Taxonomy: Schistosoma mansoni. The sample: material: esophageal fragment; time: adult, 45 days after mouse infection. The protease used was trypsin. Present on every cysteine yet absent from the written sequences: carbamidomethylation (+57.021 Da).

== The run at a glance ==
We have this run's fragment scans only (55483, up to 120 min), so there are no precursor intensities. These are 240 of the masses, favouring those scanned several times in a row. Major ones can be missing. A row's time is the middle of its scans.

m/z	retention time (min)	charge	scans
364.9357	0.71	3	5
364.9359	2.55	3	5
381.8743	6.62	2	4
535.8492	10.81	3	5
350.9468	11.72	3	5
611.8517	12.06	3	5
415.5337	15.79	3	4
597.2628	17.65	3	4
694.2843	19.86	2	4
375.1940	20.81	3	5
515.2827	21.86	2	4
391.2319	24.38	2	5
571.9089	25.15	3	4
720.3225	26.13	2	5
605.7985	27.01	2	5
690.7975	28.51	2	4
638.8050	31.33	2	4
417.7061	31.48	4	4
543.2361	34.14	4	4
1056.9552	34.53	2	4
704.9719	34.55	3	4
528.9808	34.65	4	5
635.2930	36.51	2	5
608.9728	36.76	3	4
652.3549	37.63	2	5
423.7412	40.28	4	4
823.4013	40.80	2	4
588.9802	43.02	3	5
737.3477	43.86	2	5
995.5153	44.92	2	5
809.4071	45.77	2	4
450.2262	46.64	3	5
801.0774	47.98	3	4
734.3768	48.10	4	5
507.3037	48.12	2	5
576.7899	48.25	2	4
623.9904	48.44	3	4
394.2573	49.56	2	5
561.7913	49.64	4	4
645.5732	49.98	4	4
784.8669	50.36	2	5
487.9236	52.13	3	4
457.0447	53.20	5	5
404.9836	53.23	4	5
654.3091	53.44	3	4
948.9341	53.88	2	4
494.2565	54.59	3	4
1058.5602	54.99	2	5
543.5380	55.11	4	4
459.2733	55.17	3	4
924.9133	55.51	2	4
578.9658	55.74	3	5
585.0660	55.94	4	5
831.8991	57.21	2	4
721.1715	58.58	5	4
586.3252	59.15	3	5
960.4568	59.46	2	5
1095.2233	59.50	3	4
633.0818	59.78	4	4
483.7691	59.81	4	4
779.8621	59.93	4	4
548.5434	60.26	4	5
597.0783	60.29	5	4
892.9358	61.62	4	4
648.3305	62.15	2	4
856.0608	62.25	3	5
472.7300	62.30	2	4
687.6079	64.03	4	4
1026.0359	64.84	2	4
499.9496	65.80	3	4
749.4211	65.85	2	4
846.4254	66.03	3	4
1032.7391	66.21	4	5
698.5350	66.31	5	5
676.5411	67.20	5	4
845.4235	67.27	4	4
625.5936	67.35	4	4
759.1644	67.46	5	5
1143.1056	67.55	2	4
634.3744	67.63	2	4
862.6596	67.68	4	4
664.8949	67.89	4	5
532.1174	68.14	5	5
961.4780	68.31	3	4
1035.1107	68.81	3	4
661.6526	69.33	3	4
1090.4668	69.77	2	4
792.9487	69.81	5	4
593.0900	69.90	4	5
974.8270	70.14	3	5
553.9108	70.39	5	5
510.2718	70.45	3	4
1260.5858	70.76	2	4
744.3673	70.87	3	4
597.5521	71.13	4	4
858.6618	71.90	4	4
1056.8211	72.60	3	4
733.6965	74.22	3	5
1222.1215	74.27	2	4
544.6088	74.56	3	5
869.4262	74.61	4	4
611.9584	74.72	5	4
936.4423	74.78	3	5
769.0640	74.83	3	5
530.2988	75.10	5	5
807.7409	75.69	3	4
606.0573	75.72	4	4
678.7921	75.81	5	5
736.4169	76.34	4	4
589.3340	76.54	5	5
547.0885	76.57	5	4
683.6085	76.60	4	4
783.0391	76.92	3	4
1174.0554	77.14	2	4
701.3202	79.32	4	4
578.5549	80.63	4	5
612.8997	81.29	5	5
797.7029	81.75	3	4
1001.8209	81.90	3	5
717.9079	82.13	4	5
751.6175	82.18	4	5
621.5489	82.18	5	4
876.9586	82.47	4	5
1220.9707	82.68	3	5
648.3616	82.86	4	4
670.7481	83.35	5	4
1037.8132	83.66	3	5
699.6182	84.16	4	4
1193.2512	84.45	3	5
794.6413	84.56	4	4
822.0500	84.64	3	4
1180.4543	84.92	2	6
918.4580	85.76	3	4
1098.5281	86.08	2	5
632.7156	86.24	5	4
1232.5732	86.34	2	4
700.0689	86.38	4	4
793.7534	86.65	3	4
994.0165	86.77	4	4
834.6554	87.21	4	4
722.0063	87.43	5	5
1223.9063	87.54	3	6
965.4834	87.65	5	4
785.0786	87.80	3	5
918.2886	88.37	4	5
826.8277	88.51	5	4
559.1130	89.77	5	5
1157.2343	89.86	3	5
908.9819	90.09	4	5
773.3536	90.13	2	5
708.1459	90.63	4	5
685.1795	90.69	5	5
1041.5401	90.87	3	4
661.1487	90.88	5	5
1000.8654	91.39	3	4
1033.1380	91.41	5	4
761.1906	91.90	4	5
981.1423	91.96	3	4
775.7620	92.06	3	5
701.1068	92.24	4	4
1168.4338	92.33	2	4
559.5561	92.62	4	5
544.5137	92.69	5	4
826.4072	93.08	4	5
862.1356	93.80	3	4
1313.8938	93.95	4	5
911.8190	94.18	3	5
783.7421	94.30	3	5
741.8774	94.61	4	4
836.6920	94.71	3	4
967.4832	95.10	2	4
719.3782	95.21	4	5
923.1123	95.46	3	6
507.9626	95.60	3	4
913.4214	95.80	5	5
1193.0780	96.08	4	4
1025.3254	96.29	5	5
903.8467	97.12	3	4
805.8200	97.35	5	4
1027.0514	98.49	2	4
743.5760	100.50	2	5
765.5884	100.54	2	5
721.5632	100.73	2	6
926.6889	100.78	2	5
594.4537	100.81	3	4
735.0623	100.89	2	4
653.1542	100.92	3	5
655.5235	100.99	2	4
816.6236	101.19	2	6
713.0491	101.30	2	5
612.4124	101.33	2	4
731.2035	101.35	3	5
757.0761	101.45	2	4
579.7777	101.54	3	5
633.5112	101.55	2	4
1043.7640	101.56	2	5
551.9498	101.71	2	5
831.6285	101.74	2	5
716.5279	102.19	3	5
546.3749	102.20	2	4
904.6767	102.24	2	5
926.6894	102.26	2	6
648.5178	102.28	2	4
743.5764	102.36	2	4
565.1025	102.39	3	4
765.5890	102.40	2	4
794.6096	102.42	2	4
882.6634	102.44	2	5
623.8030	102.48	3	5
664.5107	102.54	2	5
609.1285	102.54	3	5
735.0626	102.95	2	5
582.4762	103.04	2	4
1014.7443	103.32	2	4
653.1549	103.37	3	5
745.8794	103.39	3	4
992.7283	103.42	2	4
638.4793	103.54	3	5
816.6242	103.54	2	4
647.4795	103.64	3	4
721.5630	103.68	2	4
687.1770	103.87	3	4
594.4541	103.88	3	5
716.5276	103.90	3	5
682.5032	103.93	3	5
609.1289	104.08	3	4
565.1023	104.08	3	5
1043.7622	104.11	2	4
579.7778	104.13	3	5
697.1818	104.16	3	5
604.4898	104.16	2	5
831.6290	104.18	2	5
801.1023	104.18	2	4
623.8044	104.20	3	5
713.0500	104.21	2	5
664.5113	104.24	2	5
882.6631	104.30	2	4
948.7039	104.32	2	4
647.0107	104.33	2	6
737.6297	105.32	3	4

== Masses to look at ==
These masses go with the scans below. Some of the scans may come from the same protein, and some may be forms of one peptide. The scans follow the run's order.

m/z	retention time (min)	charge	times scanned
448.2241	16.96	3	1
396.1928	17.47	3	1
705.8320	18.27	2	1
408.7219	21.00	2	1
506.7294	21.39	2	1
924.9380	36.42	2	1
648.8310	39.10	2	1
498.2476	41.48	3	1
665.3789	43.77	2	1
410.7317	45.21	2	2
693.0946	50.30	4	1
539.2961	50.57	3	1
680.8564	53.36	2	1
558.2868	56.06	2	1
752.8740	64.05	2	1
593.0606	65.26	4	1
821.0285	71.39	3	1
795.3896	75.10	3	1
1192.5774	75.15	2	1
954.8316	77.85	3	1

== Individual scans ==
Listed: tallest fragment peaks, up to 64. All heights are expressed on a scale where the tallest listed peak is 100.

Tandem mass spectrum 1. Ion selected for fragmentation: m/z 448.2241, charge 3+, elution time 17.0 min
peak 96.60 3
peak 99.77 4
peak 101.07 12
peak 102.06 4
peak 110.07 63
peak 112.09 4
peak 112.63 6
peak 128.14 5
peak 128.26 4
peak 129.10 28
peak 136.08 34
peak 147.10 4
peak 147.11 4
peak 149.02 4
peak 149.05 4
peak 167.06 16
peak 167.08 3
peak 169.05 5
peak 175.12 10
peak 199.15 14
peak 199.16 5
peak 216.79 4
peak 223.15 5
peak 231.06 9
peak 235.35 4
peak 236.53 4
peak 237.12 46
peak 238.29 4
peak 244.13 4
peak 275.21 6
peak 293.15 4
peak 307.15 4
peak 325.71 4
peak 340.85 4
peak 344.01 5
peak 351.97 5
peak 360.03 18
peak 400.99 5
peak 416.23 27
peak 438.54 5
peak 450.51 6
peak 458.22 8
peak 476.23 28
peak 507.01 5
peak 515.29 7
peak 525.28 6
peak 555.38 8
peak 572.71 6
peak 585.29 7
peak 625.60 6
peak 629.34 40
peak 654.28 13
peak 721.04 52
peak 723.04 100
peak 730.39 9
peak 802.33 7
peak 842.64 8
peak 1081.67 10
Ranked matches:
  RTMSHTNVSGPR: 90%
From: SH2 domain-containing protein (A0A5K4FAP3)
Matched peaks: immonium H = 110.07, y6 = 629.34, b4 = 476.23, y4 = 416.23, y1 = 175.12, y7 = 730.39, b4-H2O = 458.22, y5 = 515.29, immonium R-NH3 = 112.09, b5^2 = 307.15, int VSG = 244.13

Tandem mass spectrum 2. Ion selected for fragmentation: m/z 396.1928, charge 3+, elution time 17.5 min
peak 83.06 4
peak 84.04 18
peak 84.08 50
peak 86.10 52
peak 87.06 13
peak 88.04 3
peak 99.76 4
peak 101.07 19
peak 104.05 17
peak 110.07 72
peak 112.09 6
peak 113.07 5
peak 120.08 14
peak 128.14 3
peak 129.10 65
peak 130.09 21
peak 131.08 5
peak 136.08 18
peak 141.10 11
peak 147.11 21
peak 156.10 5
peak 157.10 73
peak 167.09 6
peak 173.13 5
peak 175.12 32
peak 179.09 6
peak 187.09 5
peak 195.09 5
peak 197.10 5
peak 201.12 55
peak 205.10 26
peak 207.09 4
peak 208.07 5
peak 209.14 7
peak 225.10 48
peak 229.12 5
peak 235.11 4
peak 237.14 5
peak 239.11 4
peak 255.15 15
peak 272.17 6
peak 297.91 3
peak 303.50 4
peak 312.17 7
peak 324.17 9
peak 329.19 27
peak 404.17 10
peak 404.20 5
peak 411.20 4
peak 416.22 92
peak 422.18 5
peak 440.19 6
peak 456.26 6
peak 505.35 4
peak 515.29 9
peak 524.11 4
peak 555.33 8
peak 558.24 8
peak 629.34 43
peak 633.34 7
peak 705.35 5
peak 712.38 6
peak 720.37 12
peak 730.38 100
Against scan 1, this peptide measures about 156.09 Da lighter. The peaks in common include scan 1's y1, y4, y5, y6 and y7.
Ranked matches:
  TMSHTNVSGPR: 99%
From: SH2 domain-containing protein (A0A5K4FAP3)
Matched peaks: y7 = 730.38, y4 = 416.22, immonium H = 110.07, int SH = 225.10, y6 = 629.34, y1 = 175.12, y3 = 329.19, a2 = 205.10, immonium M = 104.05, y2-NH3 = 255.15, immonium N = 87.06, y5 = 515.29, b5 = 558.24, y3-NH3 = 312.17, immonium R-NH3 = 112.09, y2 = 272.17, int SHTN = 440.19, y7-H2O = 712.38, int SH-CO = 197.10, int HT = 239.11, int SH-H2O = 207.09

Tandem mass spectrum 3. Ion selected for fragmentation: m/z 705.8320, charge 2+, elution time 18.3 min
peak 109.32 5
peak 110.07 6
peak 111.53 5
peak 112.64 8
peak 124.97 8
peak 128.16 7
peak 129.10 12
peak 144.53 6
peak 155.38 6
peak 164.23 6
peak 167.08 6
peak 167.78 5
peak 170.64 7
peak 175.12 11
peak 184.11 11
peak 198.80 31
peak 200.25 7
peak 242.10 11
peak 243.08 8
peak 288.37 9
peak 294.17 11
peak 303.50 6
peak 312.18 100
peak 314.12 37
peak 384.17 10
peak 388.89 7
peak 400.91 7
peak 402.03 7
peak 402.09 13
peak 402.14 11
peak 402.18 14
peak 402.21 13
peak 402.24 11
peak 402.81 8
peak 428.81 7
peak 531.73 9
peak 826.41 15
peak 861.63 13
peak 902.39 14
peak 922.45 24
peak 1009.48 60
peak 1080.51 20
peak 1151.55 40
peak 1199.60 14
Ranked matches:
  QMAASSTGLHDHR: 99%
From: SH2 domain-containing protein (A0A5K4FAP3)
Matched peaks: y2 = 312.18, y9 = 1009.48, y11 = 1151.55, b3-NH3 = 314.12, y8 = 922.45, y10 = 1080.51, b4 = 402.18, b2-H2O = 242.10, y2-H2O = 294.17, y1 = 175.12, b4-H2O = 384.17, b2-NH3 = 243.08, immonium H = 110.07

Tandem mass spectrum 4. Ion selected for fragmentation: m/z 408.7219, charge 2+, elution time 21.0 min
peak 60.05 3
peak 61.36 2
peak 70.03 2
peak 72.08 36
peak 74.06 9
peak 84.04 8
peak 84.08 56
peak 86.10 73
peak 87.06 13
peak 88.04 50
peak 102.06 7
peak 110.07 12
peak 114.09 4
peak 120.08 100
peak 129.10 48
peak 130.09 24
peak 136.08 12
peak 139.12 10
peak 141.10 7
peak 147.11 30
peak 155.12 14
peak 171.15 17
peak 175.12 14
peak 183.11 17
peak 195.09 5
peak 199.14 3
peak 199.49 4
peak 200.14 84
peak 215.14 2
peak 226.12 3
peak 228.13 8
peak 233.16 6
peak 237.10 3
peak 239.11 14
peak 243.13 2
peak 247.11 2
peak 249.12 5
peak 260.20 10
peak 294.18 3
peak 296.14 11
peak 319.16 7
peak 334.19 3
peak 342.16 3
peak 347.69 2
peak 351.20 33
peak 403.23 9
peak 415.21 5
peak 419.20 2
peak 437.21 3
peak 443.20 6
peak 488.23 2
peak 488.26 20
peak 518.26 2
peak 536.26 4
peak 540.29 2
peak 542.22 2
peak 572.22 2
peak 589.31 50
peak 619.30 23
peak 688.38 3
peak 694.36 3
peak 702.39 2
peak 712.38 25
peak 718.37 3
Ranked matches:
  NITHGFK: 99%
From: Phosphate carrier protein, mitochondrial (G4V6T6)
Matched peaks: immonium F = 120.08, a2 = 200.14, immonium L/I = 86.10, immonium K-NH3 = 84.08, y5 = 589.31, y1-H2O = 129.10, y3 = 351.20, y1 = 147.11, y1-NH3 = 130.09, y4 = 488.26, int TH = 239.11, a1 = 87.06, immonium H = 110.07, int THG = 296.14, immonium T = 74.06, b2 = 228.13, int THGF = 443.20, int HG = 195.09, int HGF = 342.16, y2 = 294.18, int IT = 215.14, y6 = 702.39

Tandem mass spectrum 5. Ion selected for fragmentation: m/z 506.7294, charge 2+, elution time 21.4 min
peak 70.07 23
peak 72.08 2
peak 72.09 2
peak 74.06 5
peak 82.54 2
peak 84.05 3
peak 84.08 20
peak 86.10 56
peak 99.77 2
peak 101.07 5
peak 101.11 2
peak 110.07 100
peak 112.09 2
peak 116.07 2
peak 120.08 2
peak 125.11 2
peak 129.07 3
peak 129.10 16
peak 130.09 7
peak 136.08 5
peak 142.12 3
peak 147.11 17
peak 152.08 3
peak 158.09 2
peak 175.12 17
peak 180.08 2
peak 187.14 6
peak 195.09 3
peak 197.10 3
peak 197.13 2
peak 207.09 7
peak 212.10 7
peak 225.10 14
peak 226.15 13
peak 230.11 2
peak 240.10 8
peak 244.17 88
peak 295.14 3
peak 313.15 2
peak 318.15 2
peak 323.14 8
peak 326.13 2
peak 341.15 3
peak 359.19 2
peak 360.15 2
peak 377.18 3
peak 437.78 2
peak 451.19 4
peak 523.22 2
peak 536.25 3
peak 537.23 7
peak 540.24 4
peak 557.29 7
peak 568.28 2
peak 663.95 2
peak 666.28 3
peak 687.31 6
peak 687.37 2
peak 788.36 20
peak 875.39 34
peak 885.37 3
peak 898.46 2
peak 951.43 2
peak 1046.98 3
Ranked matches:
  HSTFYSDR: 99%
From: SH2 domain-containing protein (A0A5K4FAP3)
Matched peaks: immonium H = 110.07, y7 = 875.39, y6 = 788.36, y1 = 175.12, b2 = 225.10, b2-H2O = 207.09, y5 = 687.31, immonium Y = 136.08, immonium T = 74.06, y4 = 540.24, a2 = 197.10, y3 = 377.18, y4-NH3 = 523.22, y1-NH3 = 158.09, y3-NH3 = 360.15, immonium R-NH3 = 112.09, immonium F = 120.08

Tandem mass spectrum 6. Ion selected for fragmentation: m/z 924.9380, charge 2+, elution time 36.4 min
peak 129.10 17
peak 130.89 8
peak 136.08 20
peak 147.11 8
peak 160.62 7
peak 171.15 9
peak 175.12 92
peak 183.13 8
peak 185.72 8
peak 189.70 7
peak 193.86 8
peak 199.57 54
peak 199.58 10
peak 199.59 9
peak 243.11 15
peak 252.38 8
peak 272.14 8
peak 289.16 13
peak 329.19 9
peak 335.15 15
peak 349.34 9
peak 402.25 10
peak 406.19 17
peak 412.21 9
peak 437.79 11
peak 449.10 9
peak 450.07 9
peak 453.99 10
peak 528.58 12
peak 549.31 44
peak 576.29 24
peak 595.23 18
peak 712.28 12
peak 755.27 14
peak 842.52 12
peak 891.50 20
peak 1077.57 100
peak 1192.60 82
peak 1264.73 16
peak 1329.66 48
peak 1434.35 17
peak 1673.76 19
Ranked matches:
  QNYNHDGEQTIFINR: 99%
From: SH2 domain-containing protein (A0A5K4FAP3)
Matched peaks: y9 = 1077.57, y1 = 175.12, y10 = 1192.60, y11 = 1329.66, y4 = 549.31, immonium Y = 136.08, y7 = 891.50, b2 = 243.11, b6-NH3 = 755.27, y2 = 289.16, y3 = 402.25, y2-NH3 = 272.14

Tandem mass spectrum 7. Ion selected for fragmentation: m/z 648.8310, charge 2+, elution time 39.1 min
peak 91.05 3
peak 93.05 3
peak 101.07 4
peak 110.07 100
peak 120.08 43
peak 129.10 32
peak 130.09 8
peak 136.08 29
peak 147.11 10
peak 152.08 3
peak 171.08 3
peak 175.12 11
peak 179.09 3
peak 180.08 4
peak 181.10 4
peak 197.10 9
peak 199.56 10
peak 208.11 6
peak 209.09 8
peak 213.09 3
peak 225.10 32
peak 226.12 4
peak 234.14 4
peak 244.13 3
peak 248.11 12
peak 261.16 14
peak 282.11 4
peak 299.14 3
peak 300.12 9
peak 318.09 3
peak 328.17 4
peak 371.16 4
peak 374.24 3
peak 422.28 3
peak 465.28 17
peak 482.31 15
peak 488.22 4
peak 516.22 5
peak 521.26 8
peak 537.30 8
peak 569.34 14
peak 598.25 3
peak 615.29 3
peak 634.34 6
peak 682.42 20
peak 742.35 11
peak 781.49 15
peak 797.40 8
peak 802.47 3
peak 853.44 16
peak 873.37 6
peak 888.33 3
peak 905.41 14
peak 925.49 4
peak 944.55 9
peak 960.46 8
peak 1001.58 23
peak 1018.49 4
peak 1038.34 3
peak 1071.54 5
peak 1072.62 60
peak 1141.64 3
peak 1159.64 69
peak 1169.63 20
Ranked matches:
  QPFASTQYLNK: 99%
From: SH2 domain-containing protein (A0A5K4FAP3)
Matched peaks: immonium F = 120.08, y1-H2O = 129.10, immonium Y = 136.08, y7 = 853.44, b8-H2O = 905.41, y2 = 261.16, b7-H2O = 742.35, y1 = 147.11, b2-NH3 = 209.09, y1-NH3 = 130.09, y4 = 537.30, b2-H2O = 208.11, y9 = 1071.54, b9-H2O = 1018.49, b2 = 226.12, a1 = 101.07, y2-NH3 = 244.13, y3 = 374.24
Further peaks fit a co-eluting peptide: M(ox)KPEQQDIYYITGESK (3+, m/z 649.31): y2 = 234.14, y5 = 521.26, y6 = 634.34, y7 = 797.40, b7 = 873.37, y8 = 960.46

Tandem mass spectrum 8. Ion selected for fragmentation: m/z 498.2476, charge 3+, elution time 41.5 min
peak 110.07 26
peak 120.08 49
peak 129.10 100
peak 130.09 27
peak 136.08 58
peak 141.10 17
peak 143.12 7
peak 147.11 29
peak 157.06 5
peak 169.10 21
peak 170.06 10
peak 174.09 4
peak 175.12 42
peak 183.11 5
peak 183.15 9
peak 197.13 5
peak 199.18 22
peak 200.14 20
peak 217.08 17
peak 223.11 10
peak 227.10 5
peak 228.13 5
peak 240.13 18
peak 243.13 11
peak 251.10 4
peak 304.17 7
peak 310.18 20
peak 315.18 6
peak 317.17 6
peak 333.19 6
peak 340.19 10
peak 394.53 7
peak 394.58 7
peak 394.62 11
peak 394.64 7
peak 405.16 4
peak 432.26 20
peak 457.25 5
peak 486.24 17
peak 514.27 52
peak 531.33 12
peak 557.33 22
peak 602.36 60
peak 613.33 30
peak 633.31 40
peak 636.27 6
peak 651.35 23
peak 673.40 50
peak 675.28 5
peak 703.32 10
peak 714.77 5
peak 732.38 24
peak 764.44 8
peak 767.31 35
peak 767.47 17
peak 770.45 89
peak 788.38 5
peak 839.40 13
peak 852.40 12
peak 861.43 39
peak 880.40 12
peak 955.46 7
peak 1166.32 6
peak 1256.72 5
Ranked matches:
  M(ox)YRNEGLVGFYK: 99%
From: Phosphate carrier protein, mitochondrial (G4V6T6)
Matched peaks: y1-H2O = 129.10, immonium Y = 136.08, y4 = 514.27, immonium F = 120.08, b6 = 767.31, y5 = 613.33, y1 = 147.11, y1-NH3 = 130.09, y2 = 310.18, b7 = 880.40, b6-CH4SO = 703.32, int VGF = 304.17, y3 = 457.25
Further peaks fit a co-eluting peptide: LLPAAVVASR (2+, m/z 498.81): y1 = 175.12, y3 = 333.19, y4 = 432.26, y5 = 531.33, y6 = 602.36, y7 = 673.40, y8 = 770.45

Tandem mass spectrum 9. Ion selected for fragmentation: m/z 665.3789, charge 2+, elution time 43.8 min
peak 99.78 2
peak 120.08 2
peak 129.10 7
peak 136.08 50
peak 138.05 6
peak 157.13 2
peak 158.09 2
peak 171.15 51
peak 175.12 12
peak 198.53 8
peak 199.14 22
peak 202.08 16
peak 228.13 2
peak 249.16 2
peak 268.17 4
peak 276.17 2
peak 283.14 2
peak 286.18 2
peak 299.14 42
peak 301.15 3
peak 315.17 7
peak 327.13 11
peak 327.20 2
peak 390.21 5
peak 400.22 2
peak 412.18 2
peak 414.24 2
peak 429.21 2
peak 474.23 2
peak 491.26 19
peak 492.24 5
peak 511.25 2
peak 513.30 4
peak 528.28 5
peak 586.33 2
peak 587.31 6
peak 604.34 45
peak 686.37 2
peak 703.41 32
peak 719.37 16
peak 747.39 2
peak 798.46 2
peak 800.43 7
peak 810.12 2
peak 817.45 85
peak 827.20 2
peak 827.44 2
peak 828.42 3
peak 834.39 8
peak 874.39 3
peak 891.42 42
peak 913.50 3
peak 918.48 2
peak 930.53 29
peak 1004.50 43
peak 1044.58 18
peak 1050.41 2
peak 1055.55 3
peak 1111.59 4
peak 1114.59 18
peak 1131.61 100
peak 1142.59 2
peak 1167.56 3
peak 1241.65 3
Ranked matches:
  VVSNLNVLTNTR: 99%
From: SH2 domain-containing protein (A0A5K4FAP3)
Matched peaks: y10 = 1131.61, y7 = 817.45, a2 = 171.15, y5 = 604.34, y6 = 703.41, y8 = 930.53, b2 = 199.14, y4 = 491.26, y9 = 1044.58, y10-NH3 = 1114.59, int SN = 202.08, y1 = 175.12, int SNL = 315.17, y7-NH3 = 800.43, y5-NH3 = 587.31, y3 = 390.21, b3-H2O = 268.17, b5 = 513.30, int VSN = 301.15, y4-NH3 = 474.23, int NL = 228.13, y2 = 276.17, int VSN-H2O = 283.14, int VSNL = 414.24, int LNV = 327.20, b3 = 286.18, b4 = 400.22, y5-H2O = 586.33, int SNLN = 429.21, y1-NH3 = 158.09
Further peaks fit a co-eluting peptide: YYLGDNLTSER (2+, m/z 665.82): b2 = 327.13, y4 = 492.24, y6 = 719.37, y7 = 834.39, y8 = 891.42, y9 = 1004.50, y10 = 1167.56

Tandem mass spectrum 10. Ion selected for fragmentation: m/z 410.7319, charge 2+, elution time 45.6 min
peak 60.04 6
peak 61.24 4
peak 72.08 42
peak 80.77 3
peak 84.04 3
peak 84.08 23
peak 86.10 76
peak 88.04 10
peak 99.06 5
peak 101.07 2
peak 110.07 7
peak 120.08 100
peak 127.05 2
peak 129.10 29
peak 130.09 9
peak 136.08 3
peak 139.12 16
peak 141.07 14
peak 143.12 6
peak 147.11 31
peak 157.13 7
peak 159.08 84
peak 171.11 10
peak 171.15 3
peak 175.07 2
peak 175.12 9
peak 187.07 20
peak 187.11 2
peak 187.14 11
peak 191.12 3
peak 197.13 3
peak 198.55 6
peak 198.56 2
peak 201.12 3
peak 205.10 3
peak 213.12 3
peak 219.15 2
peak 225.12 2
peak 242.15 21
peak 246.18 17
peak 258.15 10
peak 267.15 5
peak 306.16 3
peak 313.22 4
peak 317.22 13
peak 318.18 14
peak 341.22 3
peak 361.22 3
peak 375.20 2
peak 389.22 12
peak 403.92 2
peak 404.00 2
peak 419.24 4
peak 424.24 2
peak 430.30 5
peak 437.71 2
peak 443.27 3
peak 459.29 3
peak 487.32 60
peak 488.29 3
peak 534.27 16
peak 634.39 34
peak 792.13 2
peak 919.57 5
Ranked matches:
  DAFGLAVK: 99%
From: SH2 domain-containing protein (A0A5K4FAP3)
Matched peaks: immonium F = 120.08, a2 = 159.08, immonium L/I = 86.10, y5 = 487.32, immonium V = 72.08, y6 = 634.39, y1 = 147.11, y1-H2O = 129.10, immonium K-NH3 = 84.08, int GLA = 242.15, b2 = 187.07, y2 = 246.18, int FGL = 318.18, y3 = 317.22, int AFGL = 389.22, a1 = 88.04, int GL = 171.11, y1-NH3 = 130.09, int GL-CO = 143.12, y4 = 430.30, int GLAV = 341.22, int FG = 205.10

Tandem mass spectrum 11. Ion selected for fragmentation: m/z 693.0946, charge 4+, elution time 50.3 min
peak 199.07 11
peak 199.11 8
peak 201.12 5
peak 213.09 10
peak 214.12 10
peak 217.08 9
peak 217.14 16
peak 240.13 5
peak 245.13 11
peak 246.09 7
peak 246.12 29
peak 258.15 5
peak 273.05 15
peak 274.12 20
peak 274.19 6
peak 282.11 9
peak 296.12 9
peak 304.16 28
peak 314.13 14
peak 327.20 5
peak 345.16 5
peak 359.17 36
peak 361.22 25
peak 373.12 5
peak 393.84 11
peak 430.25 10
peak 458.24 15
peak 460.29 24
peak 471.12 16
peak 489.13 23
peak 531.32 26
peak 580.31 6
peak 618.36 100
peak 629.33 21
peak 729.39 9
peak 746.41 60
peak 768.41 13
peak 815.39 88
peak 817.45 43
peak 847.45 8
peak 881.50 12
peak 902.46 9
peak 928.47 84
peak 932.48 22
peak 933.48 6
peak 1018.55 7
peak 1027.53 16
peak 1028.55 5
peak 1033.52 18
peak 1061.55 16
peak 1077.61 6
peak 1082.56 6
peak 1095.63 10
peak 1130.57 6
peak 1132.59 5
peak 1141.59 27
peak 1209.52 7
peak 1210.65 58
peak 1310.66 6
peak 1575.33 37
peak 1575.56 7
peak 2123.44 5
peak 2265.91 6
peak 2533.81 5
Ranked matches:
  KFNQIHLTIDPDCGPTDAQSAVSVR: 99%
From: SH2 domain-containing protein (A0A5K4FAP3)
Matched peaks: y6 = 618.36, y7 = 746.41, b10 = 1210.65, y8 = 817.45, y5 = 531.32, y3 = 361.22, y4 = 460.29, y9 = 932.48, y10 = 1033.52, int PTD = 314.13, b6 = 768.41, b7 = 881.50, b9 = 1095.63, int PTD-H2O = 296.12, y7-NH3 = 729.39, y11 = 1130.57, b9-H2O = 1077.61, y2 = 274.19, int SAV = 258.15, int PDC = 373.12, int SAV-H2O = 240.13
Further peaks fit a co-eluting peptide: IMNVIGEPIDER (2+, m/z 693.36): b2 = 245.13, y2 = 304.16, b3 = 359.17, b4 = 458.24, y5 = 629.33, y7 = 815.39, y8 = 928.47, y9 = 1027.53, b10 = 1082.56, y10 = 1141.59

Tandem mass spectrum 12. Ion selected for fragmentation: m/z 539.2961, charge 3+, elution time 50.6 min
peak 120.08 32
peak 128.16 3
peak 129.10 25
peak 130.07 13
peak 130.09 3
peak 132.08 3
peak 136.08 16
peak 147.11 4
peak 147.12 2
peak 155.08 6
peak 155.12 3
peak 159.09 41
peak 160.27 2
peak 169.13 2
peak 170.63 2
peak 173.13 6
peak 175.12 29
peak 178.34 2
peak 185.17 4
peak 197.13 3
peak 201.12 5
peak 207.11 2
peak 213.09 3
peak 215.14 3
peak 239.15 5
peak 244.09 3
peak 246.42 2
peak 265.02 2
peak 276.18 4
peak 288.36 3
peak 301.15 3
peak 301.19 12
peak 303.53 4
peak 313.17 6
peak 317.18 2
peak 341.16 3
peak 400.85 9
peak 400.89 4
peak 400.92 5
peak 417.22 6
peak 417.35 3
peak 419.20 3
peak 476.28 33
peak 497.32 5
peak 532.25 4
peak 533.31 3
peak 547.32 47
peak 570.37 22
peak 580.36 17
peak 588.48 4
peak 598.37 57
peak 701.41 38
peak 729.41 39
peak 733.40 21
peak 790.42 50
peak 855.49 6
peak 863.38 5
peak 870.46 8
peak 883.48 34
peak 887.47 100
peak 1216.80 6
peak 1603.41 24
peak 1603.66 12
Ranked matches:
  VRIQTMPGWASTLR: 99%
From: Phosphate carrier protein, mitochondrial (G4V6T6)
Matched peaks: y8 = 887.47, b5 = 598.37, y7 = 790.42, y5 = 547.32, immonium W = 159.09, b6 = 729.41, a6 = 701.41, b8 = 883.48, y4 = 476.28, b2-NH3^2 = 120.08, y1 = 175.12, a5 = 570.37, y6 = 733.40, b5-H2O = 580.36, int PG = 155.08, a8 = 855.49, b4 = 497.32, b2-NH3 = 239.15, int TL = 215.14, int PGW = 341.16, int TL-H2O = 197.13

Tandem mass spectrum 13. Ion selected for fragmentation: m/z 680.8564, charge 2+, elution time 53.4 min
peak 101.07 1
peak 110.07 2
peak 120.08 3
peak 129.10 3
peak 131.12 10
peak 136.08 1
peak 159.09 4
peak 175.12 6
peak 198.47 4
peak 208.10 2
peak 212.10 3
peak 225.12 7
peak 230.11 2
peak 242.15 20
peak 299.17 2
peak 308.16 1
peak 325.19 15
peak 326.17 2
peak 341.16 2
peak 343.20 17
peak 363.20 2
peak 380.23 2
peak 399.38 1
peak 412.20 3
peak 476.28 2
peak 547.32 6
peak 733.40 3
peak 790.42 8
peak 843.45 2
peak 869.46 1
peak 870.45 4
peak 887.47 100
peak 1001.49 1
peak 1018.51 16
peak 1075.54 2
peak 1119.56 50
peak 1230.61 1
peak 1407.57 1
Compared with scan 12, the neutral mass is about 255.17 Da lighter. The peaks in common include that scan's y1, y4, y5, y6, y7 and y8. Shifted by that mass: that scan's b4 to 242.15 (b2 here), b5 to 343.20 (b3 here).
Ranked matches:
  IQTMPGWASTLR: 99%
From: Phosphate carrier protein, mitochondrial (G4V6T6)
Matched peaks: y8 = 887.47, y10 = 1119.56, b2 = 242.15, b3 = 343.20, y9 = 1018.51, b3-H2O = 325.19, y7 = 790.42, b2-NH3 = 225.12, y5 = 547.32, y1 = 175.12, y8-NH3 = 870.45, immonium W = 159.09, int QT-H2O = 212.10, y6 = 733.40, int PGWA = 412.20, int QT = 230.11, b3-NH3 = 326.17, y4 = 476.28, int PGW = 341.16, y8-H2O = 869.46, y9-NH3 = 1001.49, immonium Q = 101.07

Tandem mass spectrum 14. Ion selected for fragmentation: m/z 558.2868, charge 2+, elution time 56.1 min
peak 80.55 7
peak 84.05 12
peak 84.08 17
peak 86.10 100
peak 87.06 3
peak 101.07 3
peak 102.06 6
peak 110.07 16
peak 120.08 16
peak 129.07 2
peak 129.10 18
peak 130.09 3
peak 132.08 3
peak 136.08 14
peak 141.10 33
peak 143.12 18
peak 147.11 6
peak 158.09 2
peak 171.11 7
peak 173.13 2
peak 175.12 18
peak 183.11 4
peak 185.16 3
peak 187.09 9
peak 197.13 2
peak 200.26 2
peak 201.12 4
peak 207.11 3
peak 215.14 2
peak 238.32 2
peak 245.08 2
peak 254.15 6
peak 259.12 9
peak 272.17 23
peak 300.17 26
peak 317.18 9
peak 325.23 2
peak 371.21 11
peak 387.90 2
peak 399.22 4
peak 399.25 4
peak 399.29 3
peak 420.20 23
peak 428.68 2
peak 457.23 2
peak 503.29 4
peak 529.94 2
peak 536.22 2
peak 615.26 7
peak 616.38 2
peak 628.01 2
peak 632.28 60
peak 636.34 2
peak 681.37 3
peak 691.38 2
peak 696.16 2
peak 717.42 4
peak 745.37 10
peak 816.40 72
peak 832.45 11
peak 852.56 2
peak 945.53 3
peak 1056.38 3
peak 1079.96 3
Ranked matches:
  LWALPDNMR: 99%
From: SH2 domain-containing protein (A0A5K4FAP3)
Matched peaks: immonium L/I = 86.10, y7 = 816.40, y5 = 632.28, b2 = 300.17, a2 = 272.17, y3 = 420.20, y1 = 175.12, b3 = 371.21, y6 = 745.37, y5-NH3 = 615.26, immonium N = 87.06, y1-NH3 = 158.09

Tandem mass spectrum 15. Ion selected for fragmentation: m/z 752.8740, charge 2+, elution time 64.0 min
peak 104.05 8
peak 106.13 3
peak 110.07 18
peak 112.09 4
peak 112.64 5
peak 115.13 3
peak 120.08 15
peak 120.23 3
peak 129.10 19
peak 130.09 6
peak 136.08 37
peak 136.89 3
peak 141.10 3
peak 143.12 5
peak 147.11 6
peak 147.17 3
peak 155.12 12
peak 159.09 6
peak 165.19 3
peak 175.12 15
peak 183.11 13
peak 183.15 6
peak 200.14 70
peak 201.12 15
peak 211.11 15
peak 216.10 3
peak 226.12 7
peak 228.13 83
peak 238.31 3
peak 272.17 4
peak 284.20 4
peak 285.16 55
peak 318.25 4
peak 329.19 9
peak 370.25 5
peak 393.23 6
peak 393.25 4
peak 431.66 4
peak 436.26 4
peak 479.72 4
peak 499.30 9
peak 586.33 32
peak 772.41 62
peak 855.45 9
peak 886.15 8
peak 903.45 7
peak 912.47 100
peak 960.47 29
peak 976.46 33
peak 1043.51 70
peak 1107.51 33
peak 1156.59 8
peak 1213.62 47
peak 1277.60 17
Ranked matches:
  NLGLM(ox)GMWSGLGPR: 98%
From: Phosphate carrier protein, mitochondrial (G4V6T6)
Matched peaks: b2 = 228.13, y10-CH4SO = 1043.51, a2 = 200.14, y7 = 772.41, b3 = 285.16, y12-CH4SO = 1213.62, y10 = 1107.51, y6 = 586.33, y9 = 960.47, y12 = 1277.60, y1 = 175.12, b2-NH3 = 211.11, y5 = 499.30, y3 = 329.19, y11-CH4SO = 1156.59, immonium M = 104.05, y8 = 903.45, immonium W = 159.09, y2 = 272.17, immonium R-NH3 = 112.09, int LGL = 284.20

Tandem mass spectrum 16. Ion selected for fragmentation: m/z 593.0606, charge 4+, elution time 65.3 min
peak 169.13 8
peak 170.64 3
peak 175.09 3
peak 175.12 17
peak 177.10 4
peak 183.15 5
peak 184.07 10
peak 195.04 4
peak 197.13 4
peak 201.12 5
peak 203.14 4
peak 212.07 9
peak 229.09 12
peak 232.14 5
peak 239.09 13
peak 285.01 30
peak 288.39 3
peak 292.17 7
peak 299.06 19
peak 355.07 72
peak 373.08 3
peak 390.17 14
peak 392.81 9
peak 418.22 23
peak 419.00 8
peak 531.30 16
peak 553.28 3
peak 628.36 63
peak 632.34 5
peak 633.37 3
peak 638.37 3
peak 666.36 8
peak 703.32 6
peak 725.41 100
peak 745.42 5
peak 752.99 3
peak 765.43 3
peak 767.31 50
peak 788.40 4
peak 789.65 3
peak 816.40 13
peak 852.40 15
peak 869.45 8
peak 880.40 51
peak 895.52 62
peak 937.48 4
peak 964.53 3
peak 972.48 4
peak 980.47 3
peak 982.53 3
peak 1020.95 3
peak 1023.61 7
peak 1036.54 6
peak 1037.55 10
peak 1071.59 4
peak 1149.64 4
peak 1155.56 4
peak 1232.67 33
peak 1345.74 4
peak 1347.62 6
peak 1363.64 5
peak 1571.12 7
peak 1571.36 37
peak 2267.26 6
Compared with scan 8, this peptide measures about 876.49 Da heavier. Recurring here: that scan's b6 and b7. Moved by the same mass: that scan's y1 to 1023.61 (y9 here).
Ranked matches:
  M(ox)YRNEGLVGFYKGLPPLWGR: 99%
From: Phosphate carrier protein, mitochondrial (G4V6T6)
Matched peaks: y6 = 725.41, y5 = 628.36, y8 = 895.52, b7 = 880.40, b6 = 767.31, y3 = 418.22, y1 = 175.12, y4 = 531.30, a7 = 852.40, b7-CH4SO = 816.40, y9 = 1023.61, int YK = 292.17, b6-CH4SO = 703.32, y2 = 232.14, y13^2 = 745.42

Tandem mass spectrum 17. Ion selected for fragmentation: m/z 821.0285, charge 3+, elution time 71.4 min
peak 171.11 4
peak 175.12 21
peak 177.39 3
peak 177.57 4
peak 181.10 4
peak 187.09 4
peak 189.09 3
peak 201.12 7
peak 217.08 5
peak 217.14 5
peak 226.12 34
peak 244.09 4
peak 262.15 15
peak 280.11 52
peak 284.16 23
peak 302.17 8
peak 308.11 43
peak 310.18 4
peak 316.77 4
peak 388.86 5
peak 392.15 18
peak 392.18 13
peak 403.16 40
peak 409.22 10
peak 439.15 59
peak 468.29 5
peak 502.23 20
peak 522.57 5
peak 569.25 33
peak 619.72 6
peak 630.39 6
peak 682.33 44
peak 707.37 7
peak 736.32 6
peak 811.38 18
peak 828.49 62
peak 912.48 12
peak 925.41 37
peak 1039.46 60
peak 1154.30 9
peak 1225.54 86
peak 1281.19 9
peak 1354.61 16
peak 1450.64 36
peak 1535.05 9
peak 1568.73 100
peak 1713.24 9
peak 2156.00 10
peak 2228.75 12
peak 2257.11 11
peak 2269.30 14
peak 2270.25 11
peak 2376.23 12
Ranked matches:
  CFMLGSVDTPQWNNELCFSR: 99%
From: SH2 domain-containing protein (A0A5K4FAP3)
Matched peaks: y9 = 1225.54, y8 = 1039.46, b3 = 439.15, a2 = 280.11, y5 = 682.33, b2 = 308.11, y7 = 925.41, y11 = 1450.64, int PQ = 226.12, y4 = 569.25, y1 = 175.12, y6 = 811.38, y2 = 262.15, y3 = 409.22, int DT = 217.08, int LG = 171.11, int NE = 244.09, int DT-CO = 189.09

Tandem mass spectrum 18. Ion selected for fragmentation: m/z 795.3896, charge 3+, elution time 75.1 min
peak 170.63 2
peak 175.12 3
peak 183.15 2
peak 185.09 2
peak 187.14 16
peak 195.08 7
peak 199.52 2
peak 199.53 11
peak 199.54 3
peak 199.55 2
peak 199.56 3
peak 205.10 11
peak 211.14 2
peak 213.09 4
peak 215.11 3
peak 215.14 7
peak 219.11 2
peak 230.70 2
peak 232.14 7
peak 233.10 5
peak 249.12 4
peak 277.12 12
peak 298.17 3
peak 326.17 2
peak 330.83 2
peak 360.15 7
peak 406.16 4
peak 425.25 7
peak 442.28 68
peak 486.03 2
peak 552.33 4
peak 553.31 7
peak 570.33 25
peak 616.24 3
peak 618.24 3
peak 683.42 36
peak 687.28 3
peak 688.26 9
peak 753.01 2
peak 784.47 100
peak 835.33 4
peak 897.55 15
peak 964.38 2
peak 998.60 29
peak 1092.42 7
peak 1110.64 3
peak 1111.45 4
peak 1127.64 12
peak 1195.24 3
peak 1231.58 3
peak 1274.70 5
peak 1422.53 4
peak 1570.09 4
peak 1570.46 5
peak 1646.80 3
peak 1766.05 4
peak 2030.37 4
Ranked matches:
  TMGNTEAFEEFETITLQPIGR: 99%
From: SH2 domain-containing protein (A0A5K4FAP3)
Matched peaks: y7 = 784.47, y4 = 442.28, y6 = 683.42, y9 = 998.60, y5 = 570.33, int TI-CO = 187.14, y8 = 897.55, int FE = 277.12, y10 = 1127.64, a2 = 205.10, b7-NH3 = 688.26, y5-NH3 = 553.31, b10-H2O = 1092.42, y2 = 232.14, int TI = 215.14, y4-NH3 = 425.25, y11 = 1274.70, b2 = 233.10, b8-NH3 = 835.33, int FEE = 406.16, int FE-CO = 249.12, y1 = 175.12, y2-NH3 = 215.11, b7-H2O = 687.28, b6-H2O = 616.24, b9-NH3 = 964.38, int PI-CO = 183.15, int AF = 219.11, int PI = 211.14

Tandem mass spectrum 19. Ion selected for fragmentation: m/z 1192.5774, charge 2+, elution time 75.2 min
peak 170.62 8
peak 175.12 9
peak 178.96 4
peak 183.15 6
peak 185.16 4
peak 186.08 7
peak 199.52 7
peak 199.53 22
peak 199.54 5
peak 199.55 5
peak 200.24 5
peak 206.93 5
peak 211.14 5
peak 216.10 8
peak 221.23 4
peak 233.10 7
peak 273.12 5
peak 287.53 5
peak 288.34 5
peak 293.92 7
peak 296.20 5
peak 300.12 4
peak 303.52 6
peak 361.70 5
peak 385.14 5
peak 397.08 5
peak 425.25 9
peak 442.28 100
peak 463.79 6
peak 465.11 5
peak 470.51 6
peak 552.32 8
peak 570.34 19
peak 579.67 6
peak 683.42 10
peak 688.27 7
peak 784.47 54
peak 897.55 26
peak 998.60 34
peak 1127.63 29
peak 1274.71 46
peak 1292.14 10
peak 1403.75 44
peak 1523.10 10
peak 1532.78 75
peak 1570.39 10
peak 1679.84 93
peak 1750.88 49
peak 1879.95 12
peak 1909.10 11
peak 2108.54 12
The same neutral mass as scan 18, at another charge and at about the same time. The peaks in common include that scan's y4, y5, y6, y7, y8, y9, y10 and y11.
Ranked matches:
  TMGNTEAFEEFETITLQPIGR: 99%
From: SH2 domain-containing protein (A0A5K4FAP3)
Matched peaks: y4 = 442.28, y14 = 1679.84, y13 = 1532.78, y7 = 784.47, y15 = 1750.88, y11 = 1274.71, y12 = 1403.75, y9 = 998.60, y10 = 1127.63, y8 = 897.55, y5 = 570.34, y16 = 1879.95, y6 = 683.42, y4-NH3 = 425.25, y1 = 175.12, int NT = 216.10, b7-NH3 = 688.27, b2 = 233.10, int PI-CO = 183.15, int PI = 211.14, int GNT = 273.12

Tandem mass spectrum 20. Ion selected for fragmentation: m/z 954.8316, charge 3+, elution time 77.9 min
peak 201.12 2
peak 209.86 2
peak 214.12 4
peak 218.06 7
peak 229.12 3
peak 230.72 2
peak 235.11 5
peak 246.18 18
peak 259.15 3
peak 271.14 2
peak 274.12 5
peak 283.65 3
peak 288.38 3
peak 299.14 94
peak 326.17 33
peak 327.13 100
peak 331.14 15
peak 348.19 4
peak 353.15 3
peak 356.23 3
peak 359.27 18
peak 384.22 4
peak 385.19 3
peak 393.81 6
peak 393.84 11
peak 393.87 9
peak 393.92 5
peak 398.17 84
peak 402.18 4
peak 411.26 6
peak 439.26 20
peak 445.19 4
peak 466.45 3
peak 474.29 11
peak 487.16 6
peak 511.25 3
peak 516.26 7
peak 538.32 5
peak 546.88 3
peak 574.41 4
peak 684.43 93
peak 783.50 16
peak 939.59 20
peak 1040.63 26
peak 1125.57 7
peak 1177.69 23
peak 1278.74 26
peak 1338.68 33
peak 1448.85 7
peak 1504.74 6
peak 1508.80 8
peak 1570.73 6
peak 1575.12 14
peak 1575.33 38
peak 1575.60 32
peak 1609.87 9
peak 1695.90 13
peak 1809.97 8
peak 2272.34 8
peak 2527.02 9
Ranked matches:
  YYALCGLGGVLSCGLTHTGVVPLDLVK: 99%
From: Phosphate carrier protein, mitochondrial (G4V6T6)
Matched peaks: b2 = 327.13, a2 = 299.14, y6 = 684.43, b3 = 398.17, int PLD = 326.17, y12 = 1278.74, y10 = 1040.63, y11 = 1177.69, y9 = 939.59, int PLDL = 439.26, y2 = 246.18, y3 = 359.27, y7 = 783.50, int LCG = 331.14, y16 = 1695.90, y4 = 474.29, int CG = 218.06, y14 = 1448.85, int PLDLV = 538.32, int LC = 274.12, int YA = 235.11, int ALCG = 402.18, int GGV = 214.12, int YAL = 348.19, int LD = 229.12, b4 = 511.25, int LS = 201.12

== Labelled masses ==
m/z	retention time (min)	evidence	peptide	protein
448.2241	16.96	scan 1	RTMSHTNVSGPR	SH2 domain-containing protein (A0A5K4FAP3)
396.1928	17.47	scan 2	TMSHTNVSGPR	SH2 domain-containing protein (A0A5K4FAP3)
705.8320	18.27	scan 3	QMAASSTGLHDHR	SH2 domain-containing protein (A0A5K4FAP3)
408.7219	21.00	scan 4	NITHGFK	Phosphate carrier protein, mitochondrial (G4V6T6)
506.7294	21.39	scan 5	HSTFYSDR	SH2 domain-containing protein (A0A5K4FAP3)
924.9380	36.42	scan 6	QNYNHDGEQTIFINR	SH2 domain-containing protein (A0A5K4FAP3)
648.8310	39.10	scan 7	QPFASTQYLNK	SH2 domain-containing protein (A0A5K4FAP3)
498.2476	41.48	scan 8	M(ox)YRNEGLVGFYK	Phosphate carrier protein, mitochondrial (G4V6T6)
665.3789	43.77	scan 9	VVSNLNVLTNTR	SH2 domain-containing protein (A0A5K4FAP3)
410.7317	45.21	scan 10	DAFGLAVK	SH2 domain-containing protein (A0A5K4FAP3)
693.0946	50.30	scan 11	KFNQIHLTIDPDCGPTDAQSAVSVR	SH2 domain-containing protein (A0A5K4FAP3)
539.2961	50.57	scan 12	VRIQTMPGWASTLR	Phosphate carrier protein, mitochondrial (G4V6T6)
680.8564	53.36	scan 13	IQTMPGWASTLR	Phosphate carrier protein, mitochondrial (G4V6T6)
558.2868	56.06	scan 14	LWALPDNMR	SH2 domain-containing protein (A0A5K4FAP3)
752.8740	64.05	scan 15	NLGLM(ox)GMWSGLGPR	Phosphate carrier protein, mitochondrial (G4V6T6)
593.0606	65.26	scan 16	M(ox)YRNEGLVGFYKGLPPLWGR	Phosphate carrier protein, mitochondrial (G4V6T6)
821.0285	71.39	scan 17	CFMLGSVDTPQWNNELCFSR	SH2 domain-containing protein (A0A5K4FAP3)
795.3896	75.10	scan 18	TMGNTEAFEEFETITLQPIGR	SH2 domain-containing protein (A0A5K4FAP3)
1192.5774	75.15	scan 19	TMGNTEAFEEFETITLQPIGR	SH2 domain-containing protein (A0A5K4FAP3)
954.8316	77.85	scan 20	YYALCGLGGVLSCGLTHTGVVPLDLVK	Phosphate carrier protein, mitochondrial (G4V6T6)

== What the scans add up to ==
- Scans 1, 2, 3, 5, 6, 7, 9, 10, 11, 14, 17, 18 and 19: 12 peptides of SH2 domain-containing protein (A0A5K4FAP3). These scans cover residues 910-917, 958-982, 1107-1118, 1174-1186, 1217-1237, 1456-1464, 1532-1557, 1599-1610, 1681-1688 and 1878-1897 of its 2024 residues.
- Scans 4, 8, 12, 13, 15, 16 and 20: 7 peptides of Phosphate carrier protein, mitochondrial (G4V6T6). These scans cover residues 14-40, 52-58, 138-151, 157-176 and 255-268 of its 313 residues.